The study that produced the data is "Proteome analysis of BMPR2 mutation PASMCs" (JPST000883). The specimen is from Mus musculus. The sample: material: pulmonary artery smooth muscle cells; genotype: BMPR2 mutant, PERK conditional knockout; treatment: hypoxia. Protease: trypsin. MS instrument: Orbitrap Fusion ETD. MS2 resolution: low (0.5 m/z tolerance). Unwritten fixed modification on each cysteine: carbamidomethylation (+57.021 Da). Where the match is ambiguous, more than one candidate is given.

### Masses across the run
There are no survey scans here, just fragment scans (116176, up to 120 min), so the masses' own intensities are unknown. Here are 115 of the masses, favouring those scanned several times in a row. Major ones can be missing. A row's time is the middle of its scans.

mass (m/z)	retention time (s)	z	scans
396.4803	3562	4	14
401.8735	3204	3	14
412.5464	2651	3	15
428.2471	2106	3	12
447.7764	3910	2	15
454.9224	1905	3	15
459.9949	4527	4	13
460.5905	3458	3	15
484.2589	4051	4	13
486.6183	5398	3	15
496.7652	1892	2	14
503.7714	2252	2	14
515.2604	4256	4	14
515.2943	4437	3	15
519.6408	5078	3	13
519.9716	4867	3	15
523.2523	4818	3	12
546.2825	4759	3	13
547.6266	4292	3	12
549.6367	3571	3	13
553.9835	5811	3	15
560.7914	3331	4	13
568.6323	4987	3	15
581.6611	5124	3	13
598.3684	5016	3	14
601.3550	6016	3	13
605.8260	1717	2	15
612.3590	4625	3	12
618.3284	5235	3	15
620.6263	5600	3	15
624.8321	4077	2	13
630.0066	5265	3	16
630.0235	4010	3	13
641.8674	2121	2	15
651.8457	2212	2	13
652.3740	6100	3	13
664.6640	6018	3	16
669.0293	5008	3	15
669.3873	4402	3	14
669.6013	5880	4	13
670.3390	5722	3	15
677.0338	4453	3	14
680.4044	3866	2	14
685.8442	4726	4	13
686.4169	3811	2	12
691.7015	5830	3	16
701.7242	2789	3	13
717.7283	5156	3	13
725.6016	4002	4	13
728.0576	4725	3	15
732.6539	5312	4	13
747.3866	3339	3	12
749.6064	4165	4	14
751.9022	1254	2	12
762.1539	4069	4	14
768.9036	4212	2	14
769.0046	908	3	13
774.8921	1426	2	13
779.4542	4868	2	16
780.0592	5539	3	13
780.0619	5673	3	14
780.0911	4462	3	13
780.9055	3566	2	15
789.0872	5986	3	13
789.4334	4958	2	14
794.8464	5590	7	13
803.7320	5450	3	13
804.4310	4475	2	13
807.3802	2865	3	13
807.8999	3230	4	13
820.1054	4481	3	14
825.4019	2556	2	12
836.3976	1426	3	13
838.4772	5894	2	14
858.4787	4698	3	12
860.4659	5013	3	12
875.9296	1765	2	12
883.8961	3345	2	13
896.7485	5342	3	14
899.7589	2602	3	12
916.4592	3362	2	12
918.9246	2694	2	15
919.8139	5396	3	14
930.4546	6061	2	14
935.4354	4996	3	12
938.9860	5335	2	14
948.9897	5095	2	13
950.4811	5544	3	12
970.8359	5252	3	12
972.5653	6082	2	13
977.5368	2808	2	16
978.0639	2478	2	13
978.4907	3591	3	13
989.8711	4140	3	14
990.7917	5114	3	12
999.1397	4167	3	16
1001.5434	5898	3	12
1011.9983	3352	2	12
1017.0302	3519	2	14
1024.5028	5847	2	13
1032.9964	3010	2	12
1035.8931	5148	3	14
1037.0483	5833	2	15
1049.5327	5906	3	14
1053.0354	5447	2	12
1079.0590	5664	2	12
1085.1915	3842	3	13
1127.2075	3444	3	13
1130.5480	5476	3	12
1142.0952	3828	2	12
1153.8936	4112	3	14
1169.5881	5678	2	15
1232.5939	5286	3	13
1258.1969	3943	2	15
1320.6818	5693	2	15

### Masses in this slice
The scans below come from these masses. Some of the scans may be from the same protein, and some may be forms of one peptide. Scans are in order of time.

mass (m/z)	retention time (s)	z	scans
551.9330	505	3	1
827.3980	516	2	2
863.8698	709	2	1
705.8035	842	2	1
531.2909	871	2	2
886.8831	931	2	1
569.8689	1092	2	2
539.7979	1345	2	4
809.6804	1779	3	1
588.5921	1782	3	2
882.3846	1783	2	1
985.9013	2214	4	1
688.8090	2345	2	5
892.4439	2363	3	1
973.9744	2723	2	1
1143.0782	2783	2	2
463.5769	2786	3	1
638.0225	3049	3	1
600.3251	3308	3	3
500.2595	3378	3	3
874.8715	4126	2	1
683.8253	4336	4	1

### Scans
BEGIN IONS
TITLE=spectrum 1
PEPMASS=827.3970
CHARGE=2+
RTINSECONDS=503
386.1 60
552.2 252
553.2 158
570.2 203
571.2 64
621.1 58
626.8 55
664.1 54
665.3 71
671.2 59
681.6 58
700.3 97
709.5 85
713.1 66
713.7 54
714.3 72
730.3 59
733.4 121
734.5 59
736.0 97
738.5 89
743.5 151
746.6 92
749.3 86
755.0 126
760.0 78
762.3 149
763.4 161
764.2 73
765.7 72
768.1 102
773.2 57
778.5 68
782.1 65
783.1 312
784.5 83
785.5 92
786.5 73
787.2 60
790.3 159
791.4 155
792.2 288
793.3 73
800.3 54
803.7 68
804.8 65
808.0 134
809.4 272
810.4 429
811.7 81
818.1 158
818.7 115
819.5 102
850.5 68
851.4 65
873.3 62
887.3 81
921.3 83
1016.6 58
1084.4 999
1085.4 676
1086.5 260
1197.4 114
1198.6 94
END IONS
Fragment assignments:
  621.1 y5+
  749.3 y6+
  1084.4 y9+
  1197.4 y10+
  743.5 y12++
  570.2 b5+
  783.1 y13-H2O++
  552.2 b5-H2O+
  787.2 b7-NH3+
  887.3 b8-H2O+
  1016.6 b9-NH3+
  571.2 b5+ 13C
  1085.4 y9+ 13C
  1198.6 y10+ 13C
Match: APCKIPHTQGQCEK
Probability correct: 99%
Source protein: Tumor necrosis factor receptor superfamily member 23 (Tnfrsf23, Q9ER63)

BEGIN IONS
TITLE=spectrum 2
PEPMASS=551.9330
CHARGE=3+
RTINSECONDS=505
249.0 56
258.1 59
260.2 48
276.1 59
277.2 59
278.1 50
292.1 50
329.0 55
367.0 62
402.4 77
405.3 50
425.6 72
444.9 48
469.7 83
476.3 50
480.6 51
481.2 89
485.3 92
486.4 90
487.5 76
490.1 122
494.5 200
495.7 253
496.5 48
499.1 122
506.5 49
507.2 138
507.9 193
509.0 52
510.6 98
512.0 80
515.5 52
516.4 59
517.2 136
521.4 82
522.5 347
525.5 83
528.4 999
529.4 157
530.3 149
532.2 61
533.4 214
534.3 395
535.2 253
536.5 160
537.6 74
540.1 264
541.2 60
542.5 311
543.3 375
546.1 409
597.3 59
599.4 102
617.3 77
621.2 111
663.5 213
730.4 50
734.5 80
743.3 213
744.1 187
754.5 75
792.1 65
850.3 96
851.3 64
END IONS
Fragment assignments:
  276.1 y2+
  621.2 y5+
  850.3 y7+
  494.5 y8++
  542.5 y9++
  599.4 y10++
  663.5 y11++
  743.3 y12++
  792.1 y13++
  528.4 y13+++
  329.0 b3+
  517.2 b9++
  754.5 b13++
  258.1 y2-H2O+
  851.3 y7+ 13C
Match: APCKIPHTQGQCEK
Probability correct: 99%
Source protein: Tumor necrosis factor receptor superfamily member 23 (Tnfrsf23, Q9ER63)

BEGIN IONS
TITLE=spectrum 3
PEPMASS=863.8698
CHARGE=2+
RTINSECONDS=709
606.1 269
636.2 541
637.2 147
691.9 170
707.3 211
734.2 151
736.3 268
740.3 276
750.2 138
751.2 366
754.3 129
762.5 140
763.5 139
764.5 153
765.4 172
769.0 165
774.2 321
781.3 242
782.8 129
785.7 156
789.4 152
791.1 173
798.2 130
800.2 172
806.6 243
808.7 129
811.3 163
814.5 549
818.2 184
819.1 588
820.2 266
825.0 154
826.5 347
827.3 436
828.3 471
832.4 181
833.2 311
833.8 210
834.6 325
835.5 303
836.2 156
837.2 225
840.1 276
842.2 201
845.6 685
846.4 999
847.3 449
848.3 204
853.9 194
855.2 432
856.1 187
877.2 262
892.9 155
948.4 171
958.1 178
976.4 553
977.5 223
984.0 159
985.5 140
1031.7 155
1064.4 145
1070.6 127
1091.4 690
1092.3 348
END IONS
Fragment assignments:
  636.2 y5+
  751.2 y6+
  1064.4 y9+
  606.1 b4+
  877.2 b7+
  976.4 b8+
  1091.4 b9+
  734.2 y6-NH3+
  736.3 a6+
  855.2 precursor-H2O++
  637.2 y5+ 13C
  977.5 b8+ 13C
  1092.3 b9+ 13C
Match: CRCEGTIVDCSNQK
Probability correct: 99%
Source protein: Slit homolog 3 protein (Slit3, Q9WVB4)

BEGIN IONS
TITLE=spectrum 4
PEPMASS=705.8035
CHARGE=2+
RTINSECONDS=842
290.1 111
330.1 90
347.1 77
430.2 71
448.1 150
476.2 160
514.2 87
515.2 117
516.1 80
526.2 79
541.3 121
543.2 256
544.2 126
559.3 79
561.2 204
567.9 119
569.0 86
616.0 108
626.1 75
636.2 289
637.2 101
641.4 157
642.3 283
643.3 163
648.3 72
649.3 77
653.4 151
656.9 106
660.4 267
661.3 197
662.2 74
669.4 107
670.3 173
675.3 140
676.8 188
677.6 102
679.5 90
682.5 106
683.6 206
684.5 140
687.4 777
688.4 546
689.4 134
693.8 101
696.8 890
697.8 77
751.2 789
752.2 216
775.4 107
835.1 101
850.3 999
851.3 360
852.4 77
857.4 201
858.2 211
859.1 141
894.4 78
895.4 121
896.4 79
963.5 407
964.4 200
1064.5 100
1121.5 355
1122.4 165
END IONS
Relative to scan 3, the neutral mass is about 316.13 Da lighter. Shared peaks include scan 3's y5+, y6+ and y9+. Shifted by that mass: scan 3's b4+ to 290.1 (b2+ here), b7+ to 561.2 (b5+ here), b8+ to 660.4 (b6+ here), b9+ to 775.4 (b7+ here).
Fragment assignments:
  476.2 y4+
  636.2 y5+
  751.2 y6+
  850.3 y7+
  963.5 y8+
  1064.5 y9+
  1121.5 y10+
  626.1 y11++
  290.1 b2+
  347.1 b3+
  448.1 b4+
  561.2 b5+
  660.4 b6+
  775.4 b7+
  430.2 b4-H2O+
  543.2 b5-H2O+
  642.3 b6-H2O+
  696.8 precursor-H2O++
  637.2 y5+ 13C
  752.2 y6+ 13C
  851.3 y7+ 13C
  964.4 y8+ 13C
  1122.4 y10+ 13C
Match: CEGTIVDCSNQK
Probability correct: 99%
Source protein: Slit homolog 3 protein (Slit3, Q9WVB4)

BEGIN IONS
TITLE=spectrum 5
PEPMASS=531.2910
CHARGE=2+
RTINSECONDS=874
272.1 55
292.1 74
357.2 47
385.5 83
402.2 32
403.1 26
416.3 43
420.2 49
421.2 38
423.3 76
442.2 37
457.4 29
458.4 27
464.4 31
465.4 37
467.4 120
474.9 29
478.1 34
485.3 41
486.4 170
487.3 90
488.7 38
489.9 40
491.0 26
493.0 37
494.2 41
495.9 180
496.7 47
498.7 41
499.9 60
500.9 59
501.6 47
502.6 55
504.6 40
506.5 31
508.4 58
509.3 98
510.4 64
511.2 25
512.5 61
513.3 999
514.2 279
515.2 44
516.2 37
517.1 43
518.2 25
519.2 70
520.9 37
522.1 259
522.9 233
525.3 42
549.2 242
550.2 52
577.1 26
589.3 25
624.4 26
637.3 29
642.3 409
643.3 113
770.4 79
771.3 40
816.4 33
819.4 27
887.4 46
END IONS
Fragment assignments:
  416.3 y4+
  513.3 y5+
  642.3 y6+
  770.4 y7+
  467.4 y8++
  495.9 y9++
  292.1 b3+
  420.2 b4+
  549.2 b5+
  816.4 b8+
  887.4 b9+
  624.4 y6-H2O+
  402.2 b4-H2O+
  522.1 precursor-H2O++
  514.2 y5+ 13C
  550.2 b5+ 13C
  643.3 y6+ 13C
  771.3 y7+ 13C
Match: AGYKEPGIAR
Probability correct: 99%
Source protein: Slit homolog 3 protein (Slit3, Q9WVB4)

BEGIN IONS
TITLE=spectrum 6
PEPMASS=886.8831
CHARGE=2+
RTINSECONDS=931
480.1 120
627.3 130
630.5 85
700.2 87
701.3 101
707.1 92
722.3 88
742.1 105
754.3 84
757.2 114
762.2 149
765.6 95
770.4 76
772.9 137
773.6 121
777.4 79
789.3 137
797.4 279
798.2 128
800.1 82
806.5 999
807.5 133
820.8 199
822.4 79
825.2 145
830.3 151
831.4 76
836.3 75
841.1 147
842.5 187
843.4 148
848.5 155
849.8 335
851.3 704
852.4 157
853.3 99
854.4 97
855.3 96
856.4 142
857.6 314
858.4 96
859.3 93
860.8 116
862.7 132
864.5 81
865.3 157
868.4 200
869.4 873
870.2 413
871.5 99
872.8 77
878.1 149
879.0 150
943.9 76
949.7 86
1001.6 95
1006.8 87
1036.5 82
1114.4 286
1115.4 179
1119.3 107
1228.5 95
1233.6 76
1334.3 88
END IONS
Fragment assignments:
  627.3 y5+
  742.1 y6+
  1114.4 y10+
  1228.5 y11+
  722.3 y14++
  857.6 b9+
  1233.6 b13+
  878.1 precursor-H2O++
  858.4 b9+ 13C
  1115.4 y10+ 13C
Match: LESGGTNPTSSDSYSDR
Probability correct: 90%
Source protein: Protein phosphatase 1 regulatory subunit 12B (Ppp1r12b, Q8BG95)

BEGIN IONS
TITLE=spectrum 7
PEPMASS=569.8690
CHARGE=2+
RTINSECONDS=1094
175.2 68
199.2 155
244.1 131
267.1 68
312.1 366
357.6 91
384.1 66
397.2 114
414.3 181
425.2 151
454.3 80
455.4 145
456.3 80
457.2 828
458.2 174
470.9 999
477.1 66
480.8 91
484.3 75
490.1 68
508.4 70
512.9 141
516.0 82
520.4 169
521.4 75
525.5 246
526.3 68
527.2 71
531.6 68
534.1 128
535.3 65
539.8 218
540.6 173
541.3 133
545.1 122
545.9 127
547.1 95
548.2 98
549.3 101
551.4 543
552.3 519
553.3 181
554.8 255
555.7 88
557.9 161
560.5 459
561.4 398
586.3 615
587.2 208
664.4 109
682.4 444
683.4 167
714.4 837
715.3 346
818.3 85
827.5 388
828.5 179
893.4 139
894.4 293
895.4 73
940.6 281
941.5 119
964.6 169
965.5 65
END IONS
Fragment assignments:
  175.2 y1+
  586.3 y5+
  893.4 b8+
  964.6 b9+
  535.3 b5-H2O+
  560.5 precursor-H2O++
  587.2 y5+ 13C
  965.5 b9+ 13C
Match: KLLVVDPKAR
Probability correct: 90%
Source protein: Serine/threonine-protein kinase Chk2 (Chek2, Q9Z265)

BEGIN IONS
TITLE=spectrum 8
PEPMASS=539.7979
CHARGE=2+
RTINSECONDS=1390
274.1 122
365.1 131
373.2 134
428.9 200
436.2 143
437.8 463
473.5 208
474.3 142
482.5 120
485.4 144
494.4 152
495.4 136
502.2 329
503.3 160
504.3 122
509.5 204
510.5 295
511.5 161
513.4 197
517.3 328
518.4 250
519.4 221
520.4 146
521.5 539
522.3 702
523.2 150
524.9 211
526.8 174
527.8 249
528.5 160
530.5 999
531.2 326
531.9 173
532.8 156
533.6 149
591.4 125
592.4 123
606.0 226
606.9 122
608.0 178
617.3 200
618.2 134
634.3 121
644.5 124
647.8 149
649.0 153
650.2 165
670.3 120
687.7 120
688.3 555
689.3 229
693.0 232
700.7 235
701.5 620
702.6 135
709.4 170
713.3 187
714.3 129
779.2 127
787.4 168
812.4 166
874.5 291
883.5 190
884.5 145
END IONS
Fragment assignments:
  502.2 y4+
  617.3 y5+
  688.3 y6+
  787.4 y7+
  874.5 y8+
  437.8 y8++
  274.1 b3-H2O+
  373.2 b4-H2O+
  530.5 precursor-H2O++
  689.3 y6+ 13C
Match: GFSVADVQKK
Probability correct: 99%
Source protein: Slit homolog 3 protein (Slit3, Q9WVB4)

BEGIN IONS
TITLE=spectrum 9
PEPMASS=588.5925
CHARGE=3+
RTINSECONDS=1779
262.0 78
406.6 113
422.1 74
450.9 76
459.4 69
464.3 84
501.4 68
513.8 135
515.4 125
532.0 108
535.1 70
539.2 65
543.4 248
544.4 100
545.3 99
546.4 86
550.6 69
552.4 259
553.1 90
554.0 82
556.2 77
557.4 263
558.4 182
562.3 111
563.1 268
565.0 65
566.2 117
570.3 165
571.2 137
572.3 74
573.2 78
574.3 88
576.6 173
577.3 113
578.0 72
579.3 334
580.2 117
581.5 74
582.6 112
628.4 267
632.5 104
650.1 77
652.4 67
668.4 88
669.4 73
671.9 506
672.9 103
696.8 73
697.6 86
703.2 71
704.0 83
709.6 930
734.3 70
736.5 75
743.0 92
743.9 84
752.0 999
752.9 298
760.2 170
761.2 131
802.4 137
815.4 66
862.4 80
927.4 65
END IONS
Fragment assignments:
  515.4 y5+
  652.4 y6+
  927.4 y8+
  464.3 y8++
  513.8 y9++
  557.4 y10++
  628.4 y12++
  671.9 y13++
  752.0 y14++
  802.4 y15++
  262.0 b2+
  422.1 b3+
  582.6 precursor-H2O+++
Match: CTCSAASVDCHGLGLR
Probability correct: 99%
Source protein: Slit homolog 3 protein (Slit3, Q9WVB4)

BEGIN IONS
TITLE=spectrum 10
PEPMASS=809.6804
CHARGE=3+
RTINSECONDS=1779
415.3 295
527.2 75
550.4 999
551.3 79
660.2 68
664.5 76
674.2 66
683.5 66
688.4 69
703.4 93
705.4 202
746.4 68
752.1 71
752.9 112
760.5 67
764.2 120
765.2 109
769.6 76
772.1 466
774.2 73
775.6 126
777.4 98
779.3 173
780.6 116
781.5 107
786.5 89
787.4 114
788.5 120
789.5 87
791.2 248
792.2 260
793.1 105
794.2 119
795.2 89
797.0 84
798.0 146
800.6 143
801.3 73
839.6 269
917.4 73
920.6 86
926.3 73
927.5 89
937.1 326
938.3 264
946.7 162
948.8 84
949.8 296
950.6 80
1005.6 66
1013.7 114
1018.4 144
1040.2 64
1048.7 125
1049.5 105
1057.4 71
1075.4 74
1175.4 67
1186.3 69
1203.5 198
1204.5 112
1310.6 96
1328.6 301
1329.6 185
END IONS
Fragment assignments:
  703.4 y7+
  937.1 y17++
  1005.6 y18++
  705.4 b11++
  920.6 b15++
  1013.7 b17++
  1018.4 y10+ or b8-H2O+
Match: (ac)-MEDHPVREEEDGEEDEGALAK
Probability correct: 90%
Source protein: RILP-like protein 2 (Rilpl2, Q99LE1)

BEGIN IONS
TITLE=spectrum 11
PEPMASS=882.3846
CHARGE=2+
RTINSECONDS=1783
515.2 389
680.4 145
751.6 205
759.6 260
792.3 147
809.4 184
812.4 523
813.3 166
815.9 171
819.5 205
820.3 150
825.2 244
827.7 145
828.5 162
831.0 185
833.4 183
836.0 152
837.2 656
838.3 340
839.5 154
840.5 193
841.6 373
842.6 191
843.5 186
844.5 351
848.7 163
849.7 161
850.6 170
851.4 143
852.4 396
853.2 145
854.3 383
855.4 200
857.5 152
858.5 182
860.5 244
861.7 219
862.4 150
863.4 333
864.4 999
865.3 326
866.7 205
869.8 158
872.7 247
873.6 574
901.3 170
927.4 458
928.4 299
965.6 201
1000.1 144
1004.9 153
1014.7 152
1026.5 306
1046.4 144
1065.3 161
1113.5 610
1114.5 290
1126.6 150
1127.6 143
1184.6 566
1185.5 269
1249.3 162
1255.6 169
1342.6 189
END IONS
Fragment assignments:
  515.2 y5+
  812.4 y7+
  927.4 y8+
  1026.5 y9+
  1113.5 y10+
  1184.6 y11+
  1255.6 y12+
  1342.6 y13+
  837.2 b8+
  1249.3 b11+
  873.6 precursor-H2O++
  813.3 y7+ 13C
  838.3 b8+ 13C
  928.4 y8+ 13C
  1114.5 y10+ 13C
  1185.5 y11+ 13C
Match: CTCSAASVDCHGLGLR
Probability correct: 99%
Source protein: Slit homolog 3 protein (Slit3, Q9WVB4)

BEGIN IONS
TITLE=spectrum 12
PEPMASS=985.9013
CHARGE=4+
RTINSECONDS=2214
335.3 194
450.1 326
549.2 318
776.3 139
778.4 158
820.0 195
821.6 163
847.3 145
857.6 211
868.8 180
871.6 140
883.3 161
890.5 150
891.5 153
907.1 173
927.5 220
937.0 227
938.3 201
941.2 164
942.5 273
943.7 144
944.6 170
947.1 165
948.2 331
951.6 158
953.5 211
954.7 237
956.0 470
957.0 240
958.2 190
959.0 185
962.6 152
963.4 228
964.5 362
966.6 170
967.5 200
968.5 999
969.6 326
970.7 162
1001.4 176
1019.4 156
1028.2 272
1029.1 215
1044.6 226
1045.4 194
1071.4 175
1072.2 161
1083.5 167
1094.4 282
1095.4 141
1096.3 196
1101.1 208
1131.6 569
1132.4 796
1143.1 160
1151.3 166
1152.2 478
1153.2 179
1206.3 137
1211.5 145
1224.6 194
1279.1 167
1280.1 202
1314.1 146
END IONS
Fragment assignments:
  335.3 y2+
  450.1 y3+
  549.2 y4+
  776.3 y6+
  890.5 y7+
  1224.6 y10+
  1101.1 y19++
  778.4 b14++
  1028.2 b19++
  1071.4 b20++
  1279.1 b24++
Match: EYVCPGPHSEAPACNANSLSCPSACSCSNNIVDCR
Probability correct: 90%
Source protein: Slit homolog 3 protein (Slit3, Q9WVB4)

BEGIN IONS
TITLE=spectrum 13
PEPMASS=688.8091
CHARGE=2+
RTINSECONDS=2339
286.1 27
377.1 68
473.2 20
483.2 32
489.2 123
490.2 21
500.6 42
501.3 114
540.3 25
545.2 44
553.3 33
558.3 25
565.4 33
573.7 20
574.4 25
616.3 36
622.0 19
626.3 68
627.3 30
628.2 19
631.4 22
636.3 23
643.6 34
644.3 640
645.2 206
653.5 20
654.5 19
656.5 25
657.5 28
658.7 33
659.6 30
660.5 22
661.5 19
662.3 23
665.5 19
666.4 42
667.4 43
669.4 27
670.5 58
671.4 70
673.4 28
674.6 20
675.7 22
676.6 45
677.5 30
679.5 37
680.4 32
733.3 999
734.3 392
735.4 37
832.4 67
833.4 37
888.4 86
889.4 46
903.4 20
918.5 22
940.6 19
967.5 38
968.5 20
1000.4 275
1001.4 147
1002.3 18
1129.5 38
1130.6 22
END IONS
Fragment assignments: none
Match: no peptide assigned

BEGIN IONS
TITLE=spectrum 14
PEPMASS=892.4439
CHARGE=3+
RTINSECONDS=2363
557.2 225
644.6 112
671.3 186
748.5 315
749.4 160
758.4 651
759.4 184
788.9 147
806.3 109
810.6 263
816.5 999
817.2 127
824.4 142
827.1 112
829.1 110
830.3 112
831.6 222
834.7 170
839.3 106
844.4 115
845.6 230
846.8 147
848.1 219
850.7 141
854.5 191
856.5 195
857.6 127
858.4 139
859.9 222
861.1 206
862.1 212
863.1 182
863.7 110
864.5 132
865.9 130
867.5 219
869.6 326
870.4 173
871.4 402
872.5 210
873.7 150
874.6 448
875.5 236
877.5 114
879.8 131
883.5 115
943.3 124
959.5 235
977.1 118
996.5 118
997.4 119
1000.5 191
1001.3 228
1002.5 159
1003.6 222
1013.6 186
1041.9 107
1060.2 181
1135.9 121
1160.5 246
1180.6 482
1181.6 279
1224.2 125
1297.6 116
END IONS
Fragment assignments:
  557.2 y5+
  671.3 y6+
  871.4 y8+
  1000.5 y9+
  1160.5 y10+
  977.1 y17++
  1224.2 y21++
  816.5 y21+++
  959.5 b16++
  1060.2 b18++
  758.4 y7+ or b13++
  872.5 y8+ 13C
Match: IDPIKREDAGEYQCEISNPVSVR
Probability correct: 90%
Source protein: Cell adhesion molecule CEACAM1 (Ceacam1, P31809)

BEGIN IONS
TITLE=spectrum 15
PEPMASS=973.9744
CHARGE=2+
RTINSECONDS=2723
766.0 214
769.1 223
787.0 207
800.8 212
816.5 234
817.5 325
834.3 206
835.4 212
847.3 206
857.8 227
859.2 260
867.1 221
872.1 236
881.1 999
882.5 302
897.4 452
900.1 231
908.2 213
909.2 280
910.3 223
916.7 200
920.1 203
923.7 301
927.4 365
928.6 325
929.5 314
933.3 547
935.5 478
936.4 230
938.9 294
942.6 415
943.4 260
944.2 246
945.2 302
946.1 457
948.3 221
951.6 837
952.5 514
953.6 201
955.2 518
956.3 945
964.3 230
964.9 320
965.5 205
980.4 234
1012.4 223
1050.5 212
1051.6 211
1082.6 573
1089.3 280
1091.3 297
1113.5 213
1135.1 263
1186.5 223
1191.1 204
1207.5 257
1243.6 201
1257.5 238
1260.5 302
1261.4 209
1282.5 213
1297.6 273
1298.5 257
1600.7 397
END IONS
Fragment assignments:
  769.1 y7+
  897.4 y8+
  1012.4 y9+
  1113.5 y10+
  1260.5 y11+
  834.3 b7+
  935.5 b8+
  1050.5 b9+
  1600.7 b14+
  881.1 b15++
  816.5 b7-H2O+
  1297.6 b11-H2O+
  964.9 precursor-H2O++
  936.4 b8+ 13C
  1261.4 y11+ 13C
  1298.5 b11-H2O+ 13C
Match: LVQAFQFTDKHGEVCPA
Probability correct: 99%
Source protein: Peroxiredoxin-1 (Prdx1, P35700)

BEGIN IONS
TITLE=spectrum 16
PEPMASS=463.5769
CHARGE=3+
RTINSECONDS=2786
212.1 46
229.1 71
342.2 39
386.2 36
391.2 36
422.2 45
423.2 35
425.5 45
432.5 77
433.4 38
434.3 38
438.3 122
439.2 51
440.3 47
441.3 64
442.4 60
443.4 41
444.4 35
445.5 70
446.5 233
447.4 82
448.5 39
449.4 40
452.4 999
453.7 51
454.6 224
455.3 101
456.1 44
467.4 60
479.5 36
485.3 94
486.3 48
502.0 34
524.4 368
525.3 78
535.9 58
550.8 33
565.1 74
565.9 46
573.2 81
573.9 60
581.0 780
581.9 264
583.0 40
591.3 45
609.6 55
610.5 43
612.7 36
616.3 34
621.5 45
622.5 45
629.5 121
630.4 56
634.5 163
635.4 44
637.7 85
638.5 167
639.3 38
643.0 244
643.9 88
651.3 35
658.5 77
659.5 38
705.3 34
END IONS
Fragment assignments:
  391.2 y3+
  705.3 y5+
  524.4 y8++
  581.0 y9++
  637.7 y10++
  229.1 b2+
  342.2 b3+
  438.3 b4-H2O+
Match: NNLNPMWKPFK
Probability correct: 85%
Source protein: Copine-3 (Cpne3, Q8BT60)

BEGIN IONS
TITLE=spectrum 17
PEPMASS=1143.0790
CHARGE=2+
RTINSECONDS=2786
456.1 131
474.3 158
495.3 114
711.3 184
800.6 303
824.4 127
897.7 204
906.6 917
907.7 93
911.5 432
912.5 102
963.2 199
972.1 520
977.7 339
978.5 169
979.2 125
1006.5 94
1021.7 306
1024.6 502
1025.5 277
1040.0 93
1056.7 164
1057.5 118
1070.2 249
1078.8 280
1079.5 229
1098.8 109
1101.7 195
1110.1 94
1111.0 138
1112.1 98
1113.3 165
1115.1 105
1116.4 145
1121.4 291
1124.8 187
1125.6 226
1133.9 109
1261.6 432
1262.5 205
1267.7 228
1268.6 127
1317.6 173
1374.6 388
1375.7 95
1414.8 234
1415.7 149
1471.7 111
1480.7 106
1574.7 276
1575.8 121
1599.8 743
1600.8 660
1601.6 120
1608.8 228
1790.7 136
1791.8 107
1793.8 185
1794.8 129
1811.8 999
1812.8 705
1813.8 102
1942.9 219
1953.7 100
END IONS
Fragment assignments:
  495.3 y4+
  711.3 y6+
  824.4 y7+
  911.5 y8+
  1024.6 y9+
  1267.7 y11+
  1414.8 y12+
  1599.8 y14+
  800.6 y14++
  1811.8 y16+
  906.6 y16++
  1942.9 y17+
  972.1 y17++
  1021.7 y18++
  474.3 b5+
  1261.6 b12+
  1374.6 b13+
  1574.7 b15+
  1790.7 b17+
  977.7 b18++
  1070.2 b20++
  1006.5 y9-H2O+
  1793.8 y16-H2O+
  456.1 b5-H2O+
  1133.9 precursor-H2O++
  912.5 y8+ 13C
  1025.5 y9+ 13C
  1262.5 b12+ 13C
  1268.6 y11+ 13C
  1375.7 b13+ 13C
  1415.7 y12+ 13C
  1575.8 b15+ 13C
  1600.8 y14+ 13C
  1791.8 b17+ 13C
  1812.8 y16+ 13C
Match: ATAVMPDGQFKDISLSEYKGK
Probability correct: 99%
Source protein: Peroxiredoxin-1 (Prdx1, P35700)

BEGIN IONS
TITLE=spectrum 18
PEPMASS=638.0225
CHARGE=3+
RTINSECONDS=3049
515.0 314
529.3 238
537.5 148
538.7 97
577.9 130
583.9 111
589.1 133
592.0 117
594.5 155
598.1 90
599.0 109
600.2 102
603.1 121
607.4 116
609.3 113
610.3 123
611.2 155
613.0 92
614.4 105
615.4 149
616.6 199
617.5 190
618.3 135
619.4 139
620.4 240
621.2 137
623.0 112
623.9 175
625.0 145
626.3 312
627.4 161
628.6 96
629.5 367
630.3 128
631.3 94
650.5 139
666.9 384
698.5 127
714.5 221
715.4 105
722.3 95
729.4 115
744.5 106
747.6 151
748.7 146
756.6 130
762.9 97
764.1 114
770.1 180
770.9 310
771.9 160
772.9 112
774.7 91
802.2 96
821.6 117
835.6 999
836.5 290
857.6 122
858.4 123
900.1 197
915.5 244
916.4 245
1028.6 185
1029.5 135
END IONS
Fragment assignments:
  537.5 y9++
  650.5 y11++
  714.5 y12++
  770.9 y13++
  835.6 y14++
  900.1 y15++
Match: IEELQLIVNDKSQNLR
Probability correct: 75%
Source protein: 26S proteasome regulatory subunit 8 (Psmc5, P62196), if the peptide is right

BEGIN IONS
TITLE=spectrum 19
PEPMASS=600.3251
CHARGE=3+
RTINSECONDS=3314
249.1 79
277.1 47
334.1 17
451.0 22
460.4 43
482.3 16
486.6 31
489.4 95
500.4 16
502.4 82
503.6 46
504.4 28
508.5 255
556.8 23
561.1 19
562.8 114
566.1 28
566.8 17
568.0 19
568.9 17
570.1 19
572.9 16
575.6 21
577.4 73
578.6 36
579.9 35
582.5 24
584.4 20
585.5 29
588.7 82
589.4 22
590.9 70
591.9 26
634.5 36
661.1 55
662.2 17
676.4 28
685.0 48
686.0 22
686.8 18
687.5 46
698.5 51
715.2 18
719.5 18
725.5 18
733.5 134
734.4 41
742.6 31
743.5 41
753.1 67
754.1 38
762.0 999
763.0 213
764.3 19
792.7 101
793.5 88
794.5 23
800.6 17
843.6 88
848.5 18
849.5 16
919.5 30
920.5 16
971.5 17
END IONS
Fragment assignments:
  919.5 y8+
  460.4 y8++
  577.4 y10++
  634.5 y11++
  685.0 y12++
  733.5 y13++
  762.0 y14++
  508.5 y14+++
  843.6 y15++
  562.8 y15+++
  277.1 b2+
  502.4 y14-H2O+++
  249.1 a2+
  489.4 b9++ or y13+++
  920.5 y8+ 13C
Match: LYGPTNFSPIINHVAR
Probability correct: 99%
Source protein: Copine-3 (Cpne3, Q8BT60)

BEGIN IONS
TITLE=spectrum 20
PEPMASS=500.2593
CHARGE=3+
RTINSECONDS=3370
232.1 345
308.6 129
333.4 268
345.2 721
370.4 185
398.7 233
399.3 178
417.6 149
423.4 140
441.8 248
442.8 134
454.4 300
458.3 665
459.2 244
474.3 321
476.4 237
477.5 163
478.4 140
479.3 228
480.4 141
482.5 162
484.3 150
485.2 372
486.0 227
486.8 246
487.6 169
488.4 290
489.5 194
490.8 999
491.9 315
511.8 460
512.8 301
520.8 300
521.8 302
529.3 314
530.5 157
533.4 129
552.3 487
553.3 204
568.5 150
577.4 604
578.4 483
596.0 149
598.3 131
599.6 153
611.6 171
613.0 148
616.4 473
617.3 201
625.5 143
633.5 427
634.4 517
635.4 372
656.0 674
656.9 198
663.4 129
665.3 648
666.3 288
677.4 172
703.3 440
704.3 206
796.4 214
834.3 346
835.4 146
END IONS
Fragment assignments:
  423.4 y3+
  552.3 y4+
  665.3 y5+
  333.4 y5++
  796.4 y6+
  398.7 y6++
  599.6 y10++
  656.0 y11++
  703.3 b7+
  834.3 b8+
  417.6 b8++
  474.3 b9++
  553.3 y4+ 13C
  666.3 y5+ 13C
  704.3 b7+ 13C
  835.4 b8+ 13C
Match: GMLKDSAMLEYLK
Probability correct: 80%
Source protein: Ezrin (Ezr, P26040), if the peptide is right

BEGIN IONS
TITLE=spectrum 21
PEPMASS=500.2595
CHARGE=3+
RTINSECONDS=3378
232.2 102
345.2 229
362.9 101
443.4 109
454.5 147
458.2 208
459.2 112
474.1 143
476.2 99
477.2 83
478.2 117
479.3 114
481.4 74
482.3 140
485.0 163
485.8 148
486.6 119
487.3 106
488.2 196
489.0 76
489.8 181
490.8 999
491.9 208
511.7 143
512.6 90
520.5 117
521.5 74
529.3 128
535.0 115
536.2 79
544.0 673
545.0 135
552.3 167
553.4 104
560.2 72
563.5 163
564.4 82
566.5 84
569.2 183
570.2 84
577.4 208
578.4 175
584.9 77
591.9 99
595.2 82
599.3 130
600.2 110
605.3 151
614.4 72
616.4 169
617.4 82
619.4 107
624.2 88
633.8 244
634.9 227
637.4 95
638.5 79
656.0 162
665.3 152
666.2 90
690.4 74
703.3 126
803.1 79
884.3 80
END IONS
Fragment assignments:
  552.3 y4+
  665.3 y5+
  599.3 y10++
  656.0 y11++
  481.4 y12+++
  703.3 b7+
  614.4 b6-H2O+
Match: GMLKDSAMLEYLK
Probability correct: 75%
Source protein: Ezrin (Ezr, P26040), if the peptide is right

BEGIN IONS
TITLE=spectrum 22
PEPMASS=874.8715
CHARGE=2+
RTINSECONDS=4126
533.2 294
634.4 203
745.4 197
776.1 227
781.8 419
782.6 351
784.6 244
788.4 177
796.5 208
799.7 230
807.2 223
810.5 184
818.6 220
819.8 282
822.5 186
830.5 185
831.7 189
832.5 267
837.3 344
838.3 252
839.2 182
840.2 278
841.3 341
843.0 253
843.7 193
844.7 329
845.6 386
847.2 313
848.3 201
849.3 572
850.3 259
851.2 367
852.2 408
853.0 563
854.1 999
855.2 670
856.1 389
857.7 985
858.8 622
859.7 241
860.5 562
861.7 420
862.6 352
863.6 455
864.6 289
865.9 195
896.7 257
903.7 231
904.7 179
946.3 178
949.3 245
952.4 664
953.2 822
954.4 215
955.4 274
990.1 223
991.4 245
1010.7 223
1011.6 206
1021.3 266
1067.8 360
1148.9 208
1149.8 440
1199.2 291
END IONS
Fragment assignments:
  533.2 y4+
  745.4 y6+
  860.5 y7+
  991.4 y8+
  865.9 precursor-H2O++
Match: FSSECFMDLVCPEK
Probability correct: 90%
Source protein: Slit homolog 3 protein (Slit3, Q9WVB4)

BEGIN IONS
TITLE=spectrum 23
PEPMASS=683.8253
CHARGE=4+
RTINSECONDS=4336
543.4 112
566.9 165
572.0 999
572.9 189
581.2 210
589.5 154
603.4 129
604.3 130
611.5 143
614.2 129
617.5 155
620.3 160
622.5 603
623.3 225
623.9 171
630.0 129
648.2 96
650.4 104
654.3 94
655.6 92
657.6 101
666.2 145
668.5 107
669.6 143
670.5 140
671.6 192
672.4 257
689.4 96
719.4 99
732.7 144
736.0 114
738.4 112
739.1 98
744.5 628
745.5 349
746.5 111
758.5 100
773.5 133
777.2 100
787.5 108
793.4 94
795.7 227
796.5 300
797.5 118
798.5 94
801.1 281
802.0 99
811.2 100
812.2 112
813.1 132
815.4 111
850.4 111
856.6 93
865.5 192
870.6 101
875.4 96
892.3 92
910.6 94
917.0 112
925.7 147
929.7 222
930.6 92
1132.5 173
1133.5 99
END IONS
Fragment assignments:
  572.0 y10++
  622.5 y11++
  744.5 y13++
  801.1 y14++
  865.5 y15++
  929.7 y16++
  648.2 b7+
  719.4 b8+
  875.4 b10+
  1132.5 b12+
  1133.5 b12+ 13C
Match: EGAFDGAAGVQELMLTGNQLETMHGR
Probability correct: 90%
Source protein: Slit homolog 3 protein (Slit3, Q9WVB4)

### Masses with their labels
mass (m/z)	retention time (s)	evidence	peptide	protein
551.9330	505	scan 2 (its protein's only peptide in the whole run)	APCKIPHTQGQCEK	Tnfrsf23 (rests on one peptide)
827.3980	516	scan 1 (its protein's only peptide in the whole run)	APCKIPHTQGQCEK	Tnfrsf23 (rests on one peptide)
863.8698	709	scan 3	CRCEGTIVDCSNQK	Slit3
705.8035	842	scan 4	CEGTIVDCSNQK	Slit3
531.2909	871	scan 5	AGYKEPGIAR	Slit3
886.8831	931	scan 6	LESGGTNPTSSDSYSDR	Ppp1r12b
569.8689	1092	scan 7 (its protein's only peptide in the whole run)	KLLVVDPKAR	Chek2 (rests on one peptide)
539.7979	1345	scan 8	GFSVADVQKK	Slit3
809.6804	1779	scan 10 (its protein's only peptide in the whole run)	(ac)-MEDHPVREEEDGEEDEGALAK	Rilpl2 (rests on one peptide)
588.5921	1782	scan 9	CTCSAASVDCHGLGLR	Slit3
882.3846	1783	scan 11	CTCSAASVDCHGLGLR	Slit3
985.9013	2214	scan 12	EYVCPGPHSEAPACNANSLSCPSACSCSNNIVDCR	Slit3
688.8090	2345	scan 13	not assigned	-
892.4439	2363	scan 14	IDPIKREDAGEYQCEISNPVSVR	Ceacam1
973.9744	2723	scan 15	LVQAFQFTDKHGEVCPA	Prdx1
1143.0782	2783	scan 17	ATAVMPDGQFKDISLSEYKGK	Prdx1
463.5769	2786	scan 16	NNLNPMWKPFK	Cpne3
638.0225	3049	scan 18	IEELQLIVNDKSQNLR (uncertain)	Psmc5, if the peptide is right
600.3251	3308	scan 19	LYGPTNFSPIINHVAR	Cpne3
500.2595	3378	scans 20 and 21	GMLKDSAMLEYLK (uncertain)	Ezr, if the peptide is right
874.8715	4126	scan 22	FSSECFMDLVCPEK	Slit3
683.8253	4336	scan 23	EGAFDGAAGVQELMLTGNQLETMHGR	Slit3

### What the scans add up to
- Scans 3, 4, 5, 8, 9, 11, 12, 22 and 23: 8 peptides of Slit homolog 3 protein (Slit3, Q9WVB4). These scans cover residues 38-53, 250-294, 495-522, 574-599 and 874-883 of its 1523 residues.
- Scans 15 and 17: 2 peptides of Peroxiredoxin-1 (Prdx1, P35700). These scans cover residues 17-37 and 159-175 of its 199 residues.
- Scans 16 and 19: 2 peptides of Copine-3 (Cpne3, Q8BT60). These scans cover residues 185-195 and 391-406 of its 533 residues.